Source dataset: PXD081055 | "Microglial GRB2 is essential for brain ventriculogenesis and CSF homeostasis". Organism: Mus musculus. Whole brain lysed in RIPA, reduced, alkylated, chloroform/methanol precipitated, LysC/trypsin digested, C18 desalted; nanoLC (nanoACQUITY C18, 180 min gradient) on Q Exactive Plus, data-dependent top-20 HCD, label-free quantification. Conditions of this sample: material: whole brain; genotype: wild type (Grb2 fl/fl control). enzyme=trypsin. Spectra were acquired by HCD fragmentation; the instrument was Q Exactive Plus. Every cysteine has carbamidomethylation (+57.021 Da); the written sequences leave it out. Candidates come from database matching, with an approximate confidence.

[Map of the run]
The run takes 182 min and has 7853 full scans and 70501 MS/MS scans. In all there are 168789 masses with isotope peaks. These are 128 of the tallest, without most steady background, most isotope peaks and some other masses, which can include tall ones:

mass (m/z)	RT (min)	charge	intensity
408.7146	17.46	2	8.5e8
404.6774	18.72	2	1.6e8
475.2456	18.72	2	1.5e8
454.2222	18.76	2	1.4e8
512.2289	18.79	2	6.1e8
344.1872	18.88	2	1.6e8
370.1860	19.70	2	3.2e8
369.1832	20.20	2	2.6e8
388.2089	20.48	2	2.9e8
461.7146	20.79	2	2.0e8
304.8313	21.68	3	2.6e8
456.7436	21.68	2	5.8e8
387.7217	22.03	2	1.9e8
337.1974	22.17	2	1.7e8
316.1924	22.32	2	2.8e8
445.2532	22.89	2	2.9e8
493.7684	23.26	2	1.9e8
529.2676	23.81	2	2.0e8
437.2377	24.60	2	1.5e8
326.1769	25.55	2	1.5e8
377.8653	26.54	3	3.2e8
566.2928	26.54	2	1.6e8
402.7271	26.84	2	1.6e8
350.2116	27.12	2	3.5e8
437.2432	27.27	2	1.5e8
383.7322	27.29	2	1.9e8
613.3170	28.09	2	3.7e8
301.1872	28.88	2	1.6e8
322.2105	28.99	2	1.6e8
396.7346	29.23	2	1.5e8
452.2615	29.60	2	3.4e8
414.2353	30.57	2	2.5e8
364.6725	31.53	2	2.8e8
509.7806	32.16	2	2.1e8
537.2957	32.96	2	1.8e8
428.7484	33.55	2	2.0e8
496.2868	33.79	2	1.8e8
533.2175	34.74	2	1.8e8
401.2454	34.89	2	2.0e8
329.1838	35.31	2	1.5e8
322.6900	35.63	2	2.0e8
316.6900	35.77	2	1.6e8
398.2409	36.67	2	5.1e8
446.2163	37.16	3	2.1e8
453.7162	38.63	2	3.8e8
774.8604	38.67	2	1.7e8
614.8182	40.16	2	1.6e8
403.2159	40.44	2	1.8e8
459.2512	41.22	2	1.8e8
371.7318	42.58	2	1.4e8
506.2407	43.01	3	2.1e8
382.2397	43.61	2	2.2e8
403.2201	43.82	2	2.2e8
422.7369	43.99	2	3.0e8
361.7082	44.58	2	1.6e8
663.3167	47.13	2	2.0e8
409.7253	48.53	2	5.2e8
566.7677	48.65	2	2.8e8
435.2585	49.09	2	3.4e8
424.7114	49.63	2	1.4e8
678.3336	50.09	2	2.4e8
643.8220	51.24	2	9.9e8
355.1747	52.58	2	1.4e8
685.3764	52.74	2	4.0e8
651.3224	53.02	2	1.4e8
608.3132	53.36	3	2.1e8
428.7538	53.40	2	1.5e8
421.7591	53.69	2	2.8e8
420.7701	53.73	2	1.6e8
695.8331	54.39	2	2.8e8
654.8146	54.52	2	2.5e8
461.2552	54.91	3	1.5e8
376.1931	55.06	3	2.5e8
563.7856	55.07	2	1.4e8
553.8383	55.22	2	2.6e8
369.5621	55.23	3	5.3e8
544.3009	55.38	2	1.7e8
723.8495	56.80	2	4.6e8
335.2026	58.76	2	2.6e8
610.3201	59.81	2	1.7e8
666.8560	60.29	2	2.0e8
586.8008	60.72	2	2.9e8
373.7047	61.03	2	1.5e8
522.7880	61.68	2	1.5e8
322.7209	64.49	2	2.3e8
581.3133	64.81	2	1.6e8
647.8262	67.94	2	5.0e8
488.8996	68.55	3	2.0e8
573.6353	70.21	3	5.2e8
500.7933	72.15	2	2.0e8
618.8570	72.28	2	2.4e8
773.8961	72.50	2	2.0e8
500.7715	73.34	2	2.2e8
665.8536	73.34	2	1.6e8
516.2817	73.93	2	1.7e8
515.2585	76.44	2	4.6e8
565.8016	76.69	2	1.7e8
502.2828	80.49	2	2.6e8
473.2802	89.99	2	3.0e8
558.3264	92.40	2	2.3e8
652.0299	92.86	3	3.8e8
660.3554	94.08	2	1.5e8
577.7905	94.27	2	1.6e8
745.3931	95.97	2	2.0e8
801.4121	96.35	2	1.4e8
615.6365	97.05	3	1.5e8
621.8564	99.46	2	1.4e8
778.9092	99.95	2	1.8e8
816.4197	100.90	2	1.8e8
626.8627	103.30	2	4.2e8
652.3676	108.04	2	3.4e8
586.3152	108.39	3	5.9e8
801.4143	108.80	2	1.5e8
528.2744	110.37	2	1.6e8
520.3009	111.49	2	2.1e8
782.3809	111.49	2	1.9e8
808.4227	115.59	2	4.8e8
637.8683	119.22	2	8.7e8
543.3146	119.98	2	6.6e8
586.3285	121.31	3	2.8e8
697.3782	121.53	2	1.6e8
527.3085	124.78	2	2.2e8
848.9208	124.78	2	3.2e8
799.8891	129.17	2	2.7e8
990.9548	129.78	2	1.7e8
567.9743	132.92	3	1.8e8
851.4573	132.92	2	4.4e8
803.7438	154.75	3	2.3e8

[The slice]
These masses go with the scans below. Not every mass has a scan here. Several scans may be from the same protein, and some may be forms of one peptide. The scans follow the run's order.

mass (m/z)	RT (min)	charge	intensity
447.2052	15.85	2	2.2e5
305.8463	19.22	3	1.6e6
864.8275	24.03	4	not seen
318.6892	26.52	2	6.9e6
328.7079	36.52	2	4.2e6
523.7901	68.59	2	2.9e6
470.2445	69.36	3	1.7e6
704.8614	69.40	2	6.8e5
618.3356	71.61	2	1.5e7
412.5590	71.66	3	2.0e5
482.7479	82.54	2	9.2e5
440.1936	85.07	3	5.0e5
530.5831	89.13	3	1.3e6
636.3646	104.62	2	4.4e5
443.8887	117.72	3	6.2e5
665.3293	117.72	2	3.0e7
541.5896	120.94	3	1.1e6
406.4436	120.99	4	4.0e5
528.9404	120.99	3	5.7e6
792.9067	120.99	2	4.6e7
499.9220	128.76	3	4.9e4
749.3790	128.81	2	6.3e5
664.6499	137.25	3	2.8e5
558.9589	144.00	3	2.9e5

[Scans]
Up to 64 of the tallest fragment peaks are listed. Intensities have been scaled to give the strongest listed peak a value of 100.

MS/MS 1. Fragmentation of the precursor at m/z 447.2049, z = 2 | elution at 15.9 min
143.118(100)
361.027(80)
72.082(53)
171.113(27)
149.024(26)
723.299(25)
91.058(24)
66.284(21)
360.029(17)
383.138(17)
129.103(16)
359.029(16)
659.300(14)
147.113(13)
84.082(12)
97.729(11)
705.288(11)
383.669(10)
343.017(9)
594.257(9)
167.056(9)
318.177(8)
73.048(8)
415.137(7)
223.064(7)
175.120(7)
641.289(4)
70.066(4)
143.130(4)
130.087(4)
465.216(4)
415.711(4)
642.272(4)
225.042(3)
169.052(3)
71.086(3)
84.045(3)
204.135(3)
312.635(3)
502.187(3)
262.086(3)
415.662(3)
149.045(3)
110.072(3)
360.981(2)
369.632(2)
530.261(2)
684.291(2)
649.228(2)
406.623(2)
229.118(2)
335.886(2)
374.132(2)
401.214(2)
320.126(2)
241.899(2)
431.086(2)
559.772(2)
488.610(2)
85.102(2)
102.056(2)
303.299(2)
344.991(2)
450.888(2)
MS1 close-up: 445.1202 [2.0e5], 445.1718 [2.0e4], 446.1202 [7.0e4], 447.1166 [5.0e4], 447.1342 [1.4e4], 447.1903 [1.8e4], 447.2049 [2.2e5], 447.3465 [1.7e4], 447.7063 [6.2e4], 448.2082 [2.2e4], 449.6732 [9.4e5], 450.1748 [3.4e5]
Annotation: imm(V) (72.082), imm(E-H2O) (84.045), imm(K-NH3) (84.082), imm(E) (102.056), y(1)-H2O (129.103), y(1)-NH3 (130.087), a(2) (143.118), y(1) (147.113), b(2) (171.113), y(2) (204.135), y(3) (318.177), y(4)-CH4SO (401.214), y(4) (465.216), y(5)-CH4SO (530.261), y(5) (594.257), y(6)-CH4SO (659.300), y(6)-H2O (705.288), y(6) (723.299)
Ranked matches:
#1 AVEEM[+15.9949]NGK (99%)

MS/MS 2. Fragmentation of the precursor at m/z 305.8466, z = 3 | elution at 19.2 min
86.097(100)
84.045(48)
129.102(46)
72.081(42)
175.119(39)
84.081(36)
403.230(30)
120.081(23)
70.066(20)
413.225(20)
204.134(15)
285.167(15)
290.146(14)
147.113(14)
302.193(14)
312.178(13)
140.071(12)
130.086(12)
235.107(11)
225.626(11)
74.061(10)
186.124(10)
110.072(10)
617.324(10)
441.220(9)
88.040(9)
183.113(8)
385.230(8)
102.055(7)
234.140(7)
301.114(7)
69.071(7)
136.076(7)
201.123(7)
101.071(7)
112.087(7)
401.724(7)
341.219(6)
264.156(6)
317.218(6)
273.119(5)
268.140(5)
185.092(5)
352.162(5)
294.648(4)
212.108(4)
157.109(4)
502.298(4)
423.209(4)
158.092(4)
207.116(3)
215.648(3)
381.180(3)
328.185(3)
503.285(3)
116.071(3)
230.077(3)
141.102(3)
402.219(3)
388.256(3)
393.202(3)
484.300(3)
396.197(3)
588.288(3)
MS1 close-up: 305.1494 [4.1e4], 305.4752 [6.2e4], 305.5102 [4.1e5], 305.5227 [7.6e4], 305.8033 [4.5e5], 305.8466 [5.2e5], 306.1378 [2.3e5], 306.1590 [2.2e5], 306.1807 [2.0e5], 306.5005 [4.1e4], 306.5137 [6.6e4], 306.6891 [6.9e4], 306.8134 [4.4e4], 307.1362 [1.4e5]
Annotation: y(1)^2+ (74.061), imm(K-NH3) (84.081), imm(L/I) (86.097), imm(D) (88.040), y(1)-H2O (129.102), y(1)-NH3 (130.086), b(3)-H2O^2+ (141.102), y(1) (147.113), y(2)-H2O (186.124), y(2) (204.134), NDA internal (301.114), y(3) (317.218), y(4) (388.256), y(8)^2+ (401.724), y(5) (503.285), y(6) (617.324)
Ranked matches:
#1 IGKNDAIGK (99%)

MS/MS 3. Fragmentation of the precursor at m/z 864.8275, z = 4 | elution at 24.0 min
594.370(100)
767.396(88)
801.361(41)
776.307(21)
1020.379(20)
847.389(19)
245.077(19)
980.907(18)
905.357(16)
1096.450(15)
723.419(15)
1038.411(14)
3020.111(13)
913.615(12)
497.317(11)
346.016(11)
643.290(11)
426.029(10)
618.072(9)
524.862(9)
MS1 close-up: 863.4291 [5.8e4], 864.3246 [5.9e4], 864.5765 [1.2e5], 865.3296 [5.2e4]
Annotation: DE internal (245.077), y(4) (497.317), y(5) (594.370), y(6) (723.419), b(8) (776.307), y(14)^2+ (801.361), b(9) (905.357), y(17)^2+ (980.907), b(10) (1020.379), y(18)^2+ (1038.411)
Ranked matches:
#1 KESGGSDDEDEDDDDDESSEDSEDEEPPPKR picked at isotope +2 (90%)

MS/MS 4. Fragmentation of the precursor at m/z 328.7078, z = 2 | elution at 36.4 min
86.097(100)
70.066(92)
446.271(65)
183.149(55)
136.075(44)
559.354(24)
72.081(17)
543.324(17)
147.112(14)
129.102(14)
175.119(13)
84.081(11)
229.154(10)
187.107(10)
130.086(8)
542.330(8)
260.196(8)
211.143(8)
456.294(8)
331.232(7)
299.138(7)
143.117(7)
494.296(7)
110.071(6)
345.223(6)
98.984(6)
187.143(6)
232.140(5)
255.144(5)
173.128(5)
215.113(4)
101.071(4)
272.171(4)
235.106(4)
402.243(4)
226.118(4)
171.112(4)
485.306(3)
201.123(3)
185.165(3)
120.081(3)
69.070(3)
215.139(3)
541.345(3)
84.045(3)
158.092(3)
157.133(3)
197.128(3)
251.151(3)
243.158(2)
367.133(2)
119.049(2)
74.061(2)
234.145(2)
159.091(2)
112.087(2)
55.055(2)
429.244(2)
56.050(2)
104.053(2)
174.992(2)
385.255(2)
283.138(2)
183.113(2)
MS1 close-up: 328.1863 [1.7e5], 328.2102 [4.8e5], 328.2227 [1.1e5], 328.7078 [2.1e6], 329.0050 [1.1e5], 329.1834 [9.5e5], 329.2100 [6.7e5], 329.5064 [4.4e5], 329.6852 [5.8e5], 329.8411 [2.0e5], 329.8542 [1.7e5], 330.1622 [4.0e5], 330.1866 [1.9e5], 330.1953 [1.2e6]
Annotation: no ion series assigned
Ranked matches: none found

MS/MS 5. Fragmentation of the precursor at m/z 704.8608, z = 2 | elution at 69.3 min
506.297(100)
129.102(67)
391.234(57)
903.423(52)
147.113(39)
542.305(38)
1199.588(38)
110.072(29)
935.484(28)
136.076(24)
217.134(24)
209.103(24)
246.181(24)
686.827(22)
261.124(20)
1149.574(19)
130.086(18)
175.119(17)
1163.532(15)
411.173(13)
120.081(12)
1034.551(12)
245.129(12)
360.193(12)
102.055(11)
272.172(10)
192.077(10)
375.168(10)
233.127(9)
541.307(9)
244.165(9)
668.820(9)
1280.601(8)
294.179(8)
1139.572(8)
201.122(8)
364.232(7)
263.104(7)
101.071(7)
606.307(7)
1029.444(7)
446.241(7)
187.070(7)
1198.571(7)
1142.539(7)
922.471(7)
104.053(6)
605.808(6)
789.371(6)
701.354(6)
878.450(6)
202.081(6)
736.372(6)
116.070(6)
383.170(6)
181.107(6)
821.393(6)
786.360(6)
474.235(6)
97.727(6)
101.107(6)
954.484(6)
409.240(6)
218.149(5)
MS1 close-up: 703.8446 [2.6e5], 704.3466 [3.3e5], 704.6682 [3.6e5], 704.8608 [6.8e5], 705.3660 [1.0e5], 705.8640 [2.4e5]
Annotation: a(1) (101.107), imm(M) (104.053), y(1)-H2O (129.102), y(1)-NH3 (130.086), imm(Y) (136.076), y(1) (147.113), y(2) (246.181), b(3) (375.168), y(3)-H2O (391.234), y(3) (409.240), a(4) (446.241), b(4) (474.235), y(4) (506.297), b(7) (701.354), y(8) (878.450), b(9) (903.423), y(9) (935.484), y(10) (1034.551), y(11) (1149.574), b(11) (1163.532), y(12) (1280.601)
Ranked matches:
#1 KMDVGGLSDPYVK (99%)

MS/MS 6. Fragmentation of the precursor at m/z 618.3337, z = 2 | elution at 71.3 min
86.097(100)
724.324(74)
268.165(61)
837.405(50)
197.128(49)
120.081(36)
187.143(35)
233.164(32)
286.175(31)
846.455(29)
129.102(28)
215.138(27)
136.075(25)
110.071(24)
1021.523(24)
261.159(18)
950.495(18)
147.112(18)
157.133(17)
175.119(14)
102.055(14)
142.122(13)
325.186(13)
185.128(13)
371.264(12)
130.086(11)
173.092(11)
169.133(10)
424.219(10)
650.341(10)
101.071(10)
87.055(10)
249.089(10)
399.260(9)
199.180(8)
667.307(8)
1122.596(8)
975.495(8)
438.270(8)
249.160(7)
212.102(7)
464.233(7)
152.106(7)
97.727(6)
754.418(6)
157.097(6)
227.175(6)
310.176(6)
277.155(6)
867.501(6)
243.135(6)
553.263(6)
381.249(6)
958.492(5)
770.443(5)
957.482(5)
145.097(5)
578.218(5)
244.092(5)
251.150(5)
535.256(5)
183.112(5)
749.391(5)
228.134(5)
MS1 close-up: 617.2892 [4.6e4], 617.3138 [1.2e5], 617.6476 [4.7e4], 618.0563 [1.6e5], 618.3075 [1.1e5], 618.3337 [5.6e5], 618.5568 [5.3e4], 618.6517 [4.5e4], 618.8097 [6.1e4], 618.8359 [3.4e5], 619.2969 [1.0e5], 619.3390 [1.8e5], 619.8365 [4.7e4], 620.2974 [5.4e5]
Annotation: imm(L/I) (86.097), imm(N) (87.055), imm(E) (102.055), y(1)-H2O (129.102), y(1)-NH3 (130.086), imm(Y) (136.075), TA-CO internal (145.097), y(1) (147.112), AL-CO internal (157.133), TA internal (173.092), AL internal (185.128), a(2) (187.143), b(2)-H2O (197.128), LL-CO internal (199.180), b(2) (215.138), LL internal (227.175), NE internal (244.092), b(3)-H2O (268.165), b(3) (286.175), y(2) (310.176), a(4) (371.264), b(4)-H2O (381.249), b(4) (399.260), y(3) (424.219), y(4)-H2O (535.256), y(4) (553.263), y(5) (667.307), y(6) (724.324), y(7) (837.405), y(8) (950.495), y(9) (1021.523), y(10) (1122.596)
Ranked matches:
#1 LTALLGNENYK (99%)

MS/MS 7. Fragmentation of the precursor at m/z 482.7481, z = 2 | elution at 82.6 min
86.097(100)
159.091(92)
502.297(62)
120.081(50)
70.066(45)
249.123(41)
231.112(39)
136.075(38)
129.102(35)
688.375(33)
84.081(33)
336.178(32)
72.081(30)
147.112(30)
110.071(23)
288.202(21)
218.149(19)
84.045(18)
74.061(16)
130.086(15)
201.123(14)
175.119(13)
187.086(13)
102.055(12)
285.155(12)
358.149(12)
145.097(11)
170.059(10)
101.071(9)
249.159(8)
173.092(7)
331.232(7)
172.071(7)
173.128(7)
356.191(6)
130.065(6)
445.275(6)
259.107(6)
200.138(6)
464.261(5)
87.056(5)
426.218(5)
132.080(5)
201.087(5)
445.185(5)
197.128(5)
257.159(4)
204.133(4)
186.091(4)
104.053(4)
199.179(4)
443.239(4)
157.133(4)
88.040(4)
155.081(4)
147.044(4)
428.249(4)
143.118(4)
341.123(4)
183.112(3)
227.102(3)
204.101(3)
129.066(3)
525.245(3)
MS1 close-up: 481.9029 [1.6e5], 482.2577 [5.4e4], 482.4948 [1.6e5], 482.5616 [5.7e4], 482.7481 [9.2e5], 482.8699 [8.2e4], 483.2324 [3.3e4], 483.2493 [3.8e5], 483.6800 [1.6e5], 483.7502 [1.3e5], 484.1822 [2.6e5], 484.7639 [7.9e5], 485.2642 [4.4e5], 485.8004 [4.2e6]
Annotation: imm(E-H2O) (84.045), imm(K-NH3) (84.081), imm(L/I) (86.097), imm(N) (87.056), a(1) (102.055), imm(F) (120.081), y(1)-H2O (129.102), y(1)-NH3 (130.086), y(1) (147.112), imm(W) (159.091), GN internal (172.071), y(2)-H2O (200.138), y(2)-NH3 (201.123), y(2) (218.149), a(2) (249.123), b(2)-H2O (259.107), GNI internal (285.155), y(3) (331.232), y(6)-NH3^2+ (336.178), GNIA internal (356.191), WGN internal (358.149), y(4)-NH3 (428.249), b(3)-H2O (445.185), y(4) (445.275), y(5) (502.297), y(6) (688.375)
Ranked matches:
#1 EFWGNIAK (99%)

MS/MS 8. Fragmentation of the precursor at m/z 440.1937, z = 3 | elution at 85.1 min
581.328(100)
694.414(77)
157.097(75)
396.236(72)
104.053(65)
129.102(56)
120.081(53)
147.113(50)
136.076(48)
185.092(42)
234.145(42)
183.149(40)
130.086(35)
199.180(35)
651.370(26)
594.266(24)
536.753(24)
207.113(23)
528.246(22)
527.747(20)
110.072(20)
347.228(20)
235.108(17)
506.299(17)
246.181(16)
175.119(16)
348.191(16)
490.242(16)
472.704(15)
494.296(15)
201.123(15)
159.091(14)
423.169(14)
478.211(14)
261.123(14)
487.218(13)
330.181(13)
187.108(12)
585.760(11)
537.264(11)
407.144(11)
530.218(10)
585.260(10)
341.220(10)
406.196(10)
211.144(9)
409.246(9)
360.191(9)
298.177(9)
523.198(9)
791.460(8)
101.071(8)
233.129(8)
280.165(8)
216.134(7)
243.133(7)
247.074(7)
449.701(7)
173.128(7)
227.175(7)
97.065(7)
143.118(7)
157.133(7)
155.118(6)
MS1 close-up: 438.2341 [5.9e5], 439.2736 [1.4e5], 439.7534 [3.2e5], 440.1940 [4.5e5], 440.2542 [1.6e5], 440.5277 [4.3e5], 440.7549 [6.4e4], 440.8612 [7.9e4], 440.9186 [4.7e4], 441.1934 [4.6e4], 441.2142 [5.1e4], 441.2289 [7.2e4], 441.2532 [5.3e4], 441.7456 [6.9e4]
Against scan 5, the neutral mass is about 90.15 Da lighter. The peaks in common include that scan's y(1), y(2), y(3) and y(4).
Annotation: imm(M) (104.053), y(1)-H2O (129.102), y(1)-NH3 (130.086), imm(Y) (136.076), y(1) (147.113), y(2) (246.181), b(2) (247.074), PYV internal (360.191), y(3) (409.246), y(8)-H2O^2+ (449.701), y(9)-H2O^2+ (478.211), y(9)^2+ (487.218), y(4) (506.299), y(10)-H2O^2+ (527.747), y(10)-H2O^2+ M+1 (528.246), y(10)^2+ (536.753), y(11)-H2O^2+ (585.260), y(11)-H2O^2+ M+1 (585.760), y(11)^2+ (594.266)
Ranked matches:
#1 MDVGGLSDPYVK and a calcium ion in place of two protons (+37.947 Da), position not fixed by the fragments (90%)

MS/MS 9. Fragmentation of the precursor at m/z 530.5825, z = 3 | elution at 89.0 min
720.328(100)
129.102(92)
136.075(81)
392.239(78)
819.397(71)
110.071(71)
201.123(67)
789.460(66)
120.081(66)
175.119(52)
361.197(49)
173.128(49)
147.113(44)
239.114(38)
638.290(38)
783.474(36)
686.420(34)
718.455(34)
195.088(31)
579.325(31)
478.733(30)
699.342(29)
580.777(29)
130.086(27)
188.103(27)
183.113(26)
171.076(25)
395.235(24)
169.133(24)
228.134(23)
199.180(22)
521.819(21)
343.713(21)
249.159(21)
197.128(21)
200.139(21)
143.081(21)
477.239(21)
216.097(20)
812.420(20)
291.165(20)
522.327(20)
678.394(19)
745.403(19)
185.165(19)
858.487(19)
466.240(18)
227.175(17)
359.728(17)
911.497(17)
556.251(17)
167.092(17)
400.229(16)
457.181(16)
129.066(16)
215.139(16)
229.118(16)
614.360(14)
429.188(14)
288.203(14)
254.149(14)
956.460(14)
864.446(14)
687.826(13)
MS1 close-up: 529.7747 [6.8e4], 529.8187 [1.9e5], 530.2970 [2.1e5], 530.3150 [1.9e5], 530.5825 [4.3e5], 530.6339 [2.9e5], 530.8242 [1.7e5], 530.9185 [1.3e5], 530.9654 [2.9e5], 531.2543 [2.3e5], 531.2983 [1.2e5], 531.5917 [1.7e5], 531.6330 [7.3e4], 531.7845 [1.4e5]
Annotation: imm(H) (110.071), imm(F) (120.081), y(1) (175.119), a(2) (188.103), b(2) (216.097), y(2) (361.197), DFGH internal (457.181), y(7)^2+ (478.733), y(9)^2+ (580.777), y(10)^2+ (638.290), y(11)^2+ (687.826), y(5) (720.328), y(6) (819.397), y(7) (956.460)
Ranked matches:
#1 NTVDFGHVTEEWR (99%)

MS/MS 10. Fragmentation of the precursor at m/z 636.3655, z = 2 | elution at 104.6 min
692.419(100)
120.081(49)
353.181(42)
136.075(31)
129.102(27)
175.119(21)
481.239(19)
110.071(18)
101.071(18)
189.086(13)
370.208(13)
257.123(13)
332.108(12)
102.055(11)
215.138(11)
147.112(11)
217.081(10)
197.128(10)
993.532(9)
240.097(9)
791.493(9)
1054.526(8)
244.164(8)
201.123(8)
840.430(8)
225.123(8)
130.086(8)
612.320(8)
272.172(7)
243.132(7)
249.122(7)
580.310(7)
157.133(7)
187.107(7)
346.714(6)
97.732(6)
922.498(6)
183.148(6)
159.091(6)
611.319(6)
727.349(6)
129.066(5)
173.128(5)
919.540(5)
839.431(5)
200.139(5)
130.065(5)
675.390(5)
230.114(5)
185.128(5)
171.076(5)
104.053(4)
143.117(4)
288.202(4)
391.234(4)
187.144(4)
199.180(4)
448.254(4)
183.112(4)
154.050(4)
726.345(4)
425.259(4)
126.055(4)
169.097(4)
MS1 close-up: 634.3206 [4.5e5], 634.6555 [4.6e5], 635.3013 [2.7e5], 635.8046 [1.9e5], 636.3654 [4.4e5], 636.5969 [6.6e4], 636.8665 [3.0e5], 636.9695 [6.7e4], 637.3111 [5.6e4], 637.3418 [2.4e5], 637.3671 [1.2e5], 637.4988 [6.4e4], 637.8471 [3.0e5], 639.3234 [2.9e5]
Annotation: imm(Q) (101.071), imm(H) (110.071), y(1) (175.119), a(2) (197.128), b(2) (225.123), y(6)^2+ (346.714), b(3) (353.181), LQQ internal (370.208), y(3) (425.259), b(4) (481.239), b(5) (580.310), y(6)-NH3 (675.390), y(6) (692.419), y(7) (791.493), y(8) (919.540)
Ranked matches:
#1 [-17.0265]-QLQQVPGLLHR (98%)

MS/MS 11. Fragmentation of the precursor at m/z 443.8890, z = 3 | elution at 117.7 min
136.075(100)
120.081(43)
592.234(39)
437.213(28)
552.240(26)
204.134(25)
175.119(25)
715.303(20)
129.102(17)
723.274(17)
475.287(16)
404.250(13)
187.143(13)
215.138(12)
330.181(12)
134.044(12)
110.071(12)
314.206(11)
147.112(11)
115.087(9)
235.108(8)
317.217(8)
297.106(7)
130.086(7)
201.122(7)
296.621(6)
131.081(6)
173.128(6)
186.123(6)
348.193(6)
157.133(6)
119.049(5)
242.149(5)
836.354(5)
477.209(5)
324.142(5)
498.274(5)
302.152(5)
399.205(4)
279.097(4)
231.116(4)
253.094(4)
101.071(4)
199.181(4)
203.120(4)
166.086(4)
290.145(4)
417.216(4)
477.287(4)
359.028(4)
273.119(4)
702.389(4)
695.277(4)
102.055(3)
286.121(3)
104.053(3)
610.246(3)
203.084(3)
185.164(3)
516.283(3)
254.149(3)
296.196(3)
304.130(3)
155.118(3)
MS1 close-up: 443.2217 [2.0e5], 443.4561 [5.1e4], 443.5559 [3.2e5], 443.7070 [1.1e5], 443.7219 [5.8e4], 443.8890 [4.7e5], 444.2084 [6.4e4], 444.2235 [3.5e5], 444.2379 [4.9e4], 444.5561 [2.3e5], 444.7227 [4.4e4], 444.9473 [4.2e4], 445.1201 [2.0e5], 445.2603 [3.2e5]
Annotation: imm(M) (104.053), imm(F) (120.081), imm(Y) (136.075), y(1) (175.119), a(2) (187.143), MA internal (203.084), VM-CO internal (203.120), b(2) (215.138), VM internal (231.116), y(2)-NH3 (273.119), YD internal (279.097), y(2) (290.145), b(3)-H2O (296.196), VMA internal (302.152), b(3) (314.206), y(3) (437.213), b(5)-H2O (498.274), b(5) (516.283), y(4) (552.240), y(5) (715.303)
Ranked matches:
#1 TLVMAVYDFDR (99%)

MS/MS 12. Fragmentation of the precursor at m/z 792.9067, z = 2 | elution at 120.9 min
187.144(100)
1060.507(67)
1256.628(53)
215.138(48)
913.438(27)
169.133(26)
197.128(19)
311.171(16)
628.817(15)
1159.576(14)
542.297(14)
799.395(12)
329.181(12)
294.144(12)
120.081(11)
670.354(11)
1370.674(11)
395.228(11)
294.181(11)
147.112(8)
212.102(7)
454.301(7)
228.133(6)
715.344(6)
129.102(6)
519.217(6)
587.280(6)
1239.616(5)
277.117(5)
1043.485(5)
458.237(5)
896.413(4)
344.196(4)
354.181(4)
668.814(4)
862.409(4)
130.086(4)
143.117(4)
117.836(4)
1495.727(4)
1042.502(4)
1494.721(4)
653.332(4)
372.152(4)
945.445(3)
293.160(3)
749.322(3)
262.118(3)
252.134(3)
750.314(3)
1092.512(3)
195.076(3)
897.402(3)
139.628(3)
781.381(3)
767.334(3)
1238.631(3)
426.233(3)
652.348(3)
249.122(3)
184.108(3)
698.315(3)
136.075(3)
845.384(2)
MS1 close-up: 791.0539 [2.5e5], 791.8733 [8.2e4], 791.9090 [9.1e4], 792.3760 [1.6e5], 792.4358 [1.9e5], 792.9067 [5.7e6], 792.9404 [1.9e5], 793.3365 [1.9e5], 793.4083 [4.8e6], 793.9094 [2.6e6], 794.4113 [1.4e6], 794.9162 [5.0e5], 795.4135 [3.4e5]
Annotation: imm(F) (120.081), y(1)-H2O (129.102), y(1)-NH3 (130.086), y(1) (147.112), NP-CO internal (184.108), a(2) (187.144), b(2)-H2O (197.128), NP internal (212.102), b(2) (215.138), LN internal (228.133), FT internal (249.122), FN internal (262.118), y(2) (294.181), b(3)-H2O (311.171), b(3) (329.181), PVF internal (344.196), NEQ internal (372.152), y(3) (395.228), b(4) (426.233), NPVF internal (458.237), FNEQ internal (519.217), y(4) (542.297), PVFNE internal (587.280), y(10)^2+ (628.817), y(5)-H2O (652.348), y(5)-NH3 (653.332), y(5) (670.354), PVFNEQ internal (715.344), y(6)-H2O (781.381), y(6) (799.395), y(7)-NH3 (896.413), y(7) (913.438), y(8)-H2O (1042.502), y(8)-NH3 (1043.485), y(8) (1060.507), y(9) (1159.576), y(10) (1256.628), y(11) (1370.674)
Ranked matches:
#1 TLNPVFNEQFTFK (99%)

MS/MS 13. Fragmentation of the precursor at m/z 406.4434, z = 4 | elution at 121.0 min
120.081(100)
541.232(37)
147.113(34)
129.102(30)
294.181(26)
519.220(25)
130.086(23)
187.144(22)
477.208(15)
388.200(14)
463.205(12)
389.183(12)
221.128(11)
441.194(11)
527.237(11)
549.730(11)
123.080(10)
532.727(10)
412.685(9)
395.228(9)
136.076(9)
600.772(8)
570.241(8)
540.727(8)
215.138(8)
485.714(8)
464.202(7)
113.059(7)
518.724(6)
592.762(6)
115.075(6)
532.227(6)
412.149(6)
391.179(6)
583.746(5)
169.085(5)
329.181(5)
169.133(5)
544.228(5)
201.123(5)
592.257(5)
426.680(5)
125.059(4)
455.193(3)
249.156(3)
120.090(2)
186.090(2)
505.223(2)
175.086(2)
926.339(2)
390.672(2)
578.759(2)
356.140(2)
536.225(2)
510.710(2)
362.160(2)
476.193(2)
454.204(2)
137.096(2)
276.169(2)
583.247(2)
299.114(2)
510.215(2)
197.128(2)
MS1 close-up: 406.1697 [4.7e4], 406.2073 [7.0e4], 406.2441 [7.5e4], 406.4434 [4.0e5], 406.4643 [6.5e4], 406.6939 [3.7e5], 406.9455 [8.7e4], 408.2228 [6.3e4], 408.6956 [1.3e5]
Compared with scan 12, the neutral mass is about 37.95 Da heavier. The peaks in common include scan 12's b(2), b(3), y(1), y(2) and y(3).
Annotation: imm(F) (120.081), y(1)-H2O (129.102), y(1)-NH3 (130.086), y(1) (147.113), a(2) (187.144), b(2)-H2O (197.128), b(2) (215.138), y(2)-H2O (276.169), y(2) (294.181), b(3) (329.181), y(3) (395.228), y(7)^2+ (476.193), y(8)-H2O^2+ (540.727), y(8)^2+ (549.730)
Ranked matches:
#1 TLNPVFNEQFTFK, carrying a calcium ion in place of two protons (+37.947 Da) at an undetermined site (90%)

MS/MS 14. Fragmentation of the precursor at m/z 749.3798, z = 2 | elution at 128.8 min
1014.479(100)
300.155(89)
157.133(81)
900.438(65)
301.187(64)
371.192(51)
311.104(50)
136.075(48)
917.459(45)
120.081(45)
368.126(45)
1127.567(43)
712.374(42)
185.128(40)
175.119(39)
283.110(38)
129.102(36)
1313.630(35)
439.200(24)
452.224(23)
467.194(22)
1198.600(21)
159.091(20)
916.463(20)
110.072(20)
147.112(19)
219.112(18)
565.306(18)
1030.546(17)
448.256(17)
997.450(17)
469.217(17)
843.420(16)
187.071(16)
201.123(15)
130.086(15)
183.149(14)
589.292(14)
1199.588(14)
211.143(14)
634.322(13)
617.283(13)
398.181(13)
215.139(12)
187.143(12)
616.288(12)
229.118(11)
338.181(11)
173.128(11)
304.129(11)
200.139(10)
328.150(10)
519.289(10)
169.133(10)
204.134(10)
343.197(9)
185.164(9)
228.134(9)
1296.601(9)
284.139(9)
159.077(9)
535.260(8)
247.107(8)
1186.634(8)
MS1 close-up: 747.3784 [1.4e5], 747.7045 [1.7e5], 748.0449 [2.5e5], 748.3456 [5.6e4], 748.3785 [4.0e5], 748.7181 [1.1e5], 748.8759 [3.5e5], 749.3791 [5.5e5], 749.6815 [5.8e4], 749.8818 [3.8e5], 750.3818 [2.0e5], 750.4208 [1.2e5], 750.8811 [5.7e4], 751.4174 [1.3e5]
Annotation: imm(F) (120.081), imm(Y) (136.075), a(2) (157.133), DA-CO internal (159.077), y(1) (175.119), b(2) (185.128), DA internal (187.071), LN-CO internal (200.139), ID-CO internal (201.123), LN internal (228.134), ID internal (229.118), b(3) (300.155), y(2) (338.181), a(4) (343.197), b(4) (371.192), y(3) (452.224), y(4) (565.306), y(5) (712.374), y(6) (843.420), y(7) (900.438), y(8)-NH3 (997.450), y(8) (1014.479), y(9) (1127.567), y(10) (1198.600), y(11)-NH3 (1296.601), y(11) (1313.630)
Ranked matches:
#1 AIDALNGMFLNYR (99%)
Another precursor seems to contribute: M[+15.9949]YGVLPWNAFPGK (2+, m/z 748.37): y(1) (147.112), y(2) (204.134), y(3) (301.187), b(2) (311.104), b(3) (368.126), y(4) (448.256), b(4) (467.194), y(5) (519.289), y(8) (916.463)

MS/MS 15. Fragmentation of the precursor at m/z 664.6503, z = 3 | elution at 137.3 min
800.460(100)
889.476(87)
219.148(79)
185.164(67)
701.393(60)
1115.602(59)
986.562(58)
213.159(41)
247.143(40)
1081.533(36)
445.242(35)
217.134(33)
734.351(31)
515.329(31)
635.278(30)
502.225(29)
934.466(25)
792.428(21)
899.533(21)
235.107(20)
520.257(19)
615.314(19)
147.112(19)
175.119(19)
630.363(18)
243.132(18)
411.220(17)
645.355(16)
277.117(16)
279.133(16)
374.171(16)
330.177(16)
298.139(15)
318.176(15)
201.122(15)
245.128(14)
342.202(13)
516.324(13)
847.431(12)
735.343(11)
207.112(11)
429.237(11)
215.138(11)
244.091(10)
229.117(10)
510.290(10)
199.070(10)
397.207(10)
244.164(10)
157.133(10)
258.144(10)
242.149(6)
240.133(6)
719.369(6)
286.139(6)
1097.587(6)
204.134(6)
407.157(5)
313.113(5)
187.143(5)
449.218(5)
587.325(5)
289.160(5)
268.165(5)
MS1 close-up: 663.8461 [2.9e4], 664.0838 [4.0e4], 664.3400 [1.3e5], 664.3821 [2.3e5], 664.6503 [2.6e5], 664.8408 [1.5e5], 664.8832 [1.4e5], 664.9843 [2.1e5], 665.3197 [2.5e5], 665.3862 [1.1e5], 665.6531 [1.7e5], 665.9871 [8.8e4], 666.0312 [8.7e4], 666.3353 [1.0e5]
Annotation: y(1) (147.112), y(2)-NH3 (258.144), b(3) (407.157), y(7)^2+ (445.242), y(5) (645.355), y(6) (792.428), y(7) (889.476)
Ranked matches:
#1 YNESFSFEVPFEQIQK (90%)

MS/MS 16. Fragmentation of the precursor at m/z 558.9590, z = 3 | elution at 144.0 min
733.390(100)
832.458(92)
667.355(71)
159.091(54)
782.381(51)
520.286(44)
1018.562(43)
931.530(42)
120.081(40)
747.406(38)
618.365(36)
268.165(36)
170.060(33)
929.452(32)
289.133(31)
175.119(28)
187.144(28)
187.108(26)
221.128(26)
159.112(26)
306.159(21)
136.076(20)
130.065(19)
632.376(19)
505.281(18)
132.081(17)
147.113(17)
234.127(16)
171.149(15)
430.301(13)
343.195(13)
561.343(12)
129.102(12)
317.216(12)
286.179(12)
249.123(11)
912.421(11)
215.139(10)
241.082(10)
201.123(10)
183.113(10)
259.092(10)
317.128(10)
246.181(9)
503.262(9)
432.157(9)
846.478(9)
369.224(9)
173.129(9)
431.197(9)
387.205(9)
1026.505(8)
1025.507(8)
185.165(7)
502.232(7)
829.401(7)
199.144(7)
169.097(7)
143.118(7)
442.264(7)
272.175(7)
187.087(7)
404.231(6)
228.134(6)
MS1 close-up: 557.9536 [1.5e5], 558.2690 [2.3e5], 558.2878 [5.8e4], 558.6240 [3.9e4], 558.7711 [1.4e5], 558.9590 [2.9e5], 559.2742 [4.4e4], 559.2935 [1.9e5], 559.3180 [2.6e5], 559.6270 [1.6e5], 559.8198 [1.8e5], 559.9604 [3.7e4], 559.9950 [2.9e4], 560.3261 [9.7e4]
Annotation: y(1)-H2O (129.102), y(1) (147.113), y(3)^2+ (159.112), a(2) (187.144), b(2) (215.139), y(2) (246.181), y(3) (317.216), b(3) (343.195), y(4) (430.301), b(4) (442.264), y(5) (561.343), y(6) (632.376), y(7) (747.406), b(7) (829.401), y(8) (846.478)
Ranked matches:
#1 TLQVEEEVDAMLAVK (99%)

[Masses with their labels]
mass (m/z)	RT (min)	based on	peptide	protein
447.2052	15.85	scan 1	AVEEM[+15.9949]NGK	a variant or close relative of Pabpc1
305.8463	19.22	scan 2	IGKNDAIGK	Syt1
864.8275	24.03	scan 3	KESGGSDDEDEDDDDDESSEDSEDEEPPPKR picked at isotope +2	Hp1bp3
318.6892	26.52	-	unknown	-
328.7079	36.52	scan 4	unknown	-
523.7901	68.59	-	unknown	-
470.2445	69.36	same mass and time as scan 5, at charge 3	KMDVGGLSDPYVK	Syt1 (or a close relative)
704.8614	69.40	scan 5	KMDVGGLSDPYVK	Syt1 (or a close relative)
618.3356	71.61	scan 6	LTALLGNENYK	Kifap3
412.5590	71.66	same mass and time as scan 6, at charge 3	LTALLGNENYK	Kifap3
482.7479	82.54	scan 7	EFWGNIAK	Acss2
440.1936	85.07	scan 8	MDVGGLSDPYVK, carrying a calcium ion in place of two protons (+37.947 Da) at an undetermined site	Syt1 (or a close relative)
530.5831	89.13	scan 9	NTVDFGHVTEEWR	Syt1
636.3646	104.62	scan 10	[-17.0265]-QLQQVPGLLHR	Ttll12
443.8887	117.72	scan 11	TLVMAVYDFDR	Syt1
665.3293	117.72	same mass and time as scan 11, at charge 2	TLVMAVYDFDR	Syt1
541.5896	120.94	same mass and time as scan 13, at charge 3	TLNPVFNEQFTFK with a calcium ion in place of two protons (+37.947 Da); the site is not settled	Syt1
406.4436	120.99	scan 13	TLNPVFNEQFTFK with a calcium ion in place of two protons (+37.947 Da); the site is not settled	Syt1
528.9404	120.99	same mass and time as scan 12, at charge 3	TLNPVFNEQFTFK	Syt1
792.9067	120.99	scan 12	TLNPVFNEQFTFK	Syt1
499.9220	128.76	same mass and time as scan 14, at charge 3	AIDALNGMFLNYR	a variant or close relative of Pabpc1
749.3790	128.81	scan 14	AIDALNGMFLNYR	a variant or close relative of Pabpc1
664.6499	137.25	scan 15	YNESFSFEVPFEQIQK	Syt1
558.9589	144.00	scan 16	TLQVEEEVDAMLAVK	Syt1

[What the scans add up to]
- Scans 1 and 14: 2 peptides of Polyadenylate-binding protein 1 (Pabpc1, P29341) or of its close relatives.
- Scans 2, 5, 8, 9, 11, 12, 13, 15 and 16: 8 peptides of Synaptotagmin-1 (Syt1, P46096). These scans cover residues 201-213, 223-233, 248-260, 301-313, 339-354, 367-375 and 406-420 of its 421 residues. 2 of the peptides could also come from a close relative.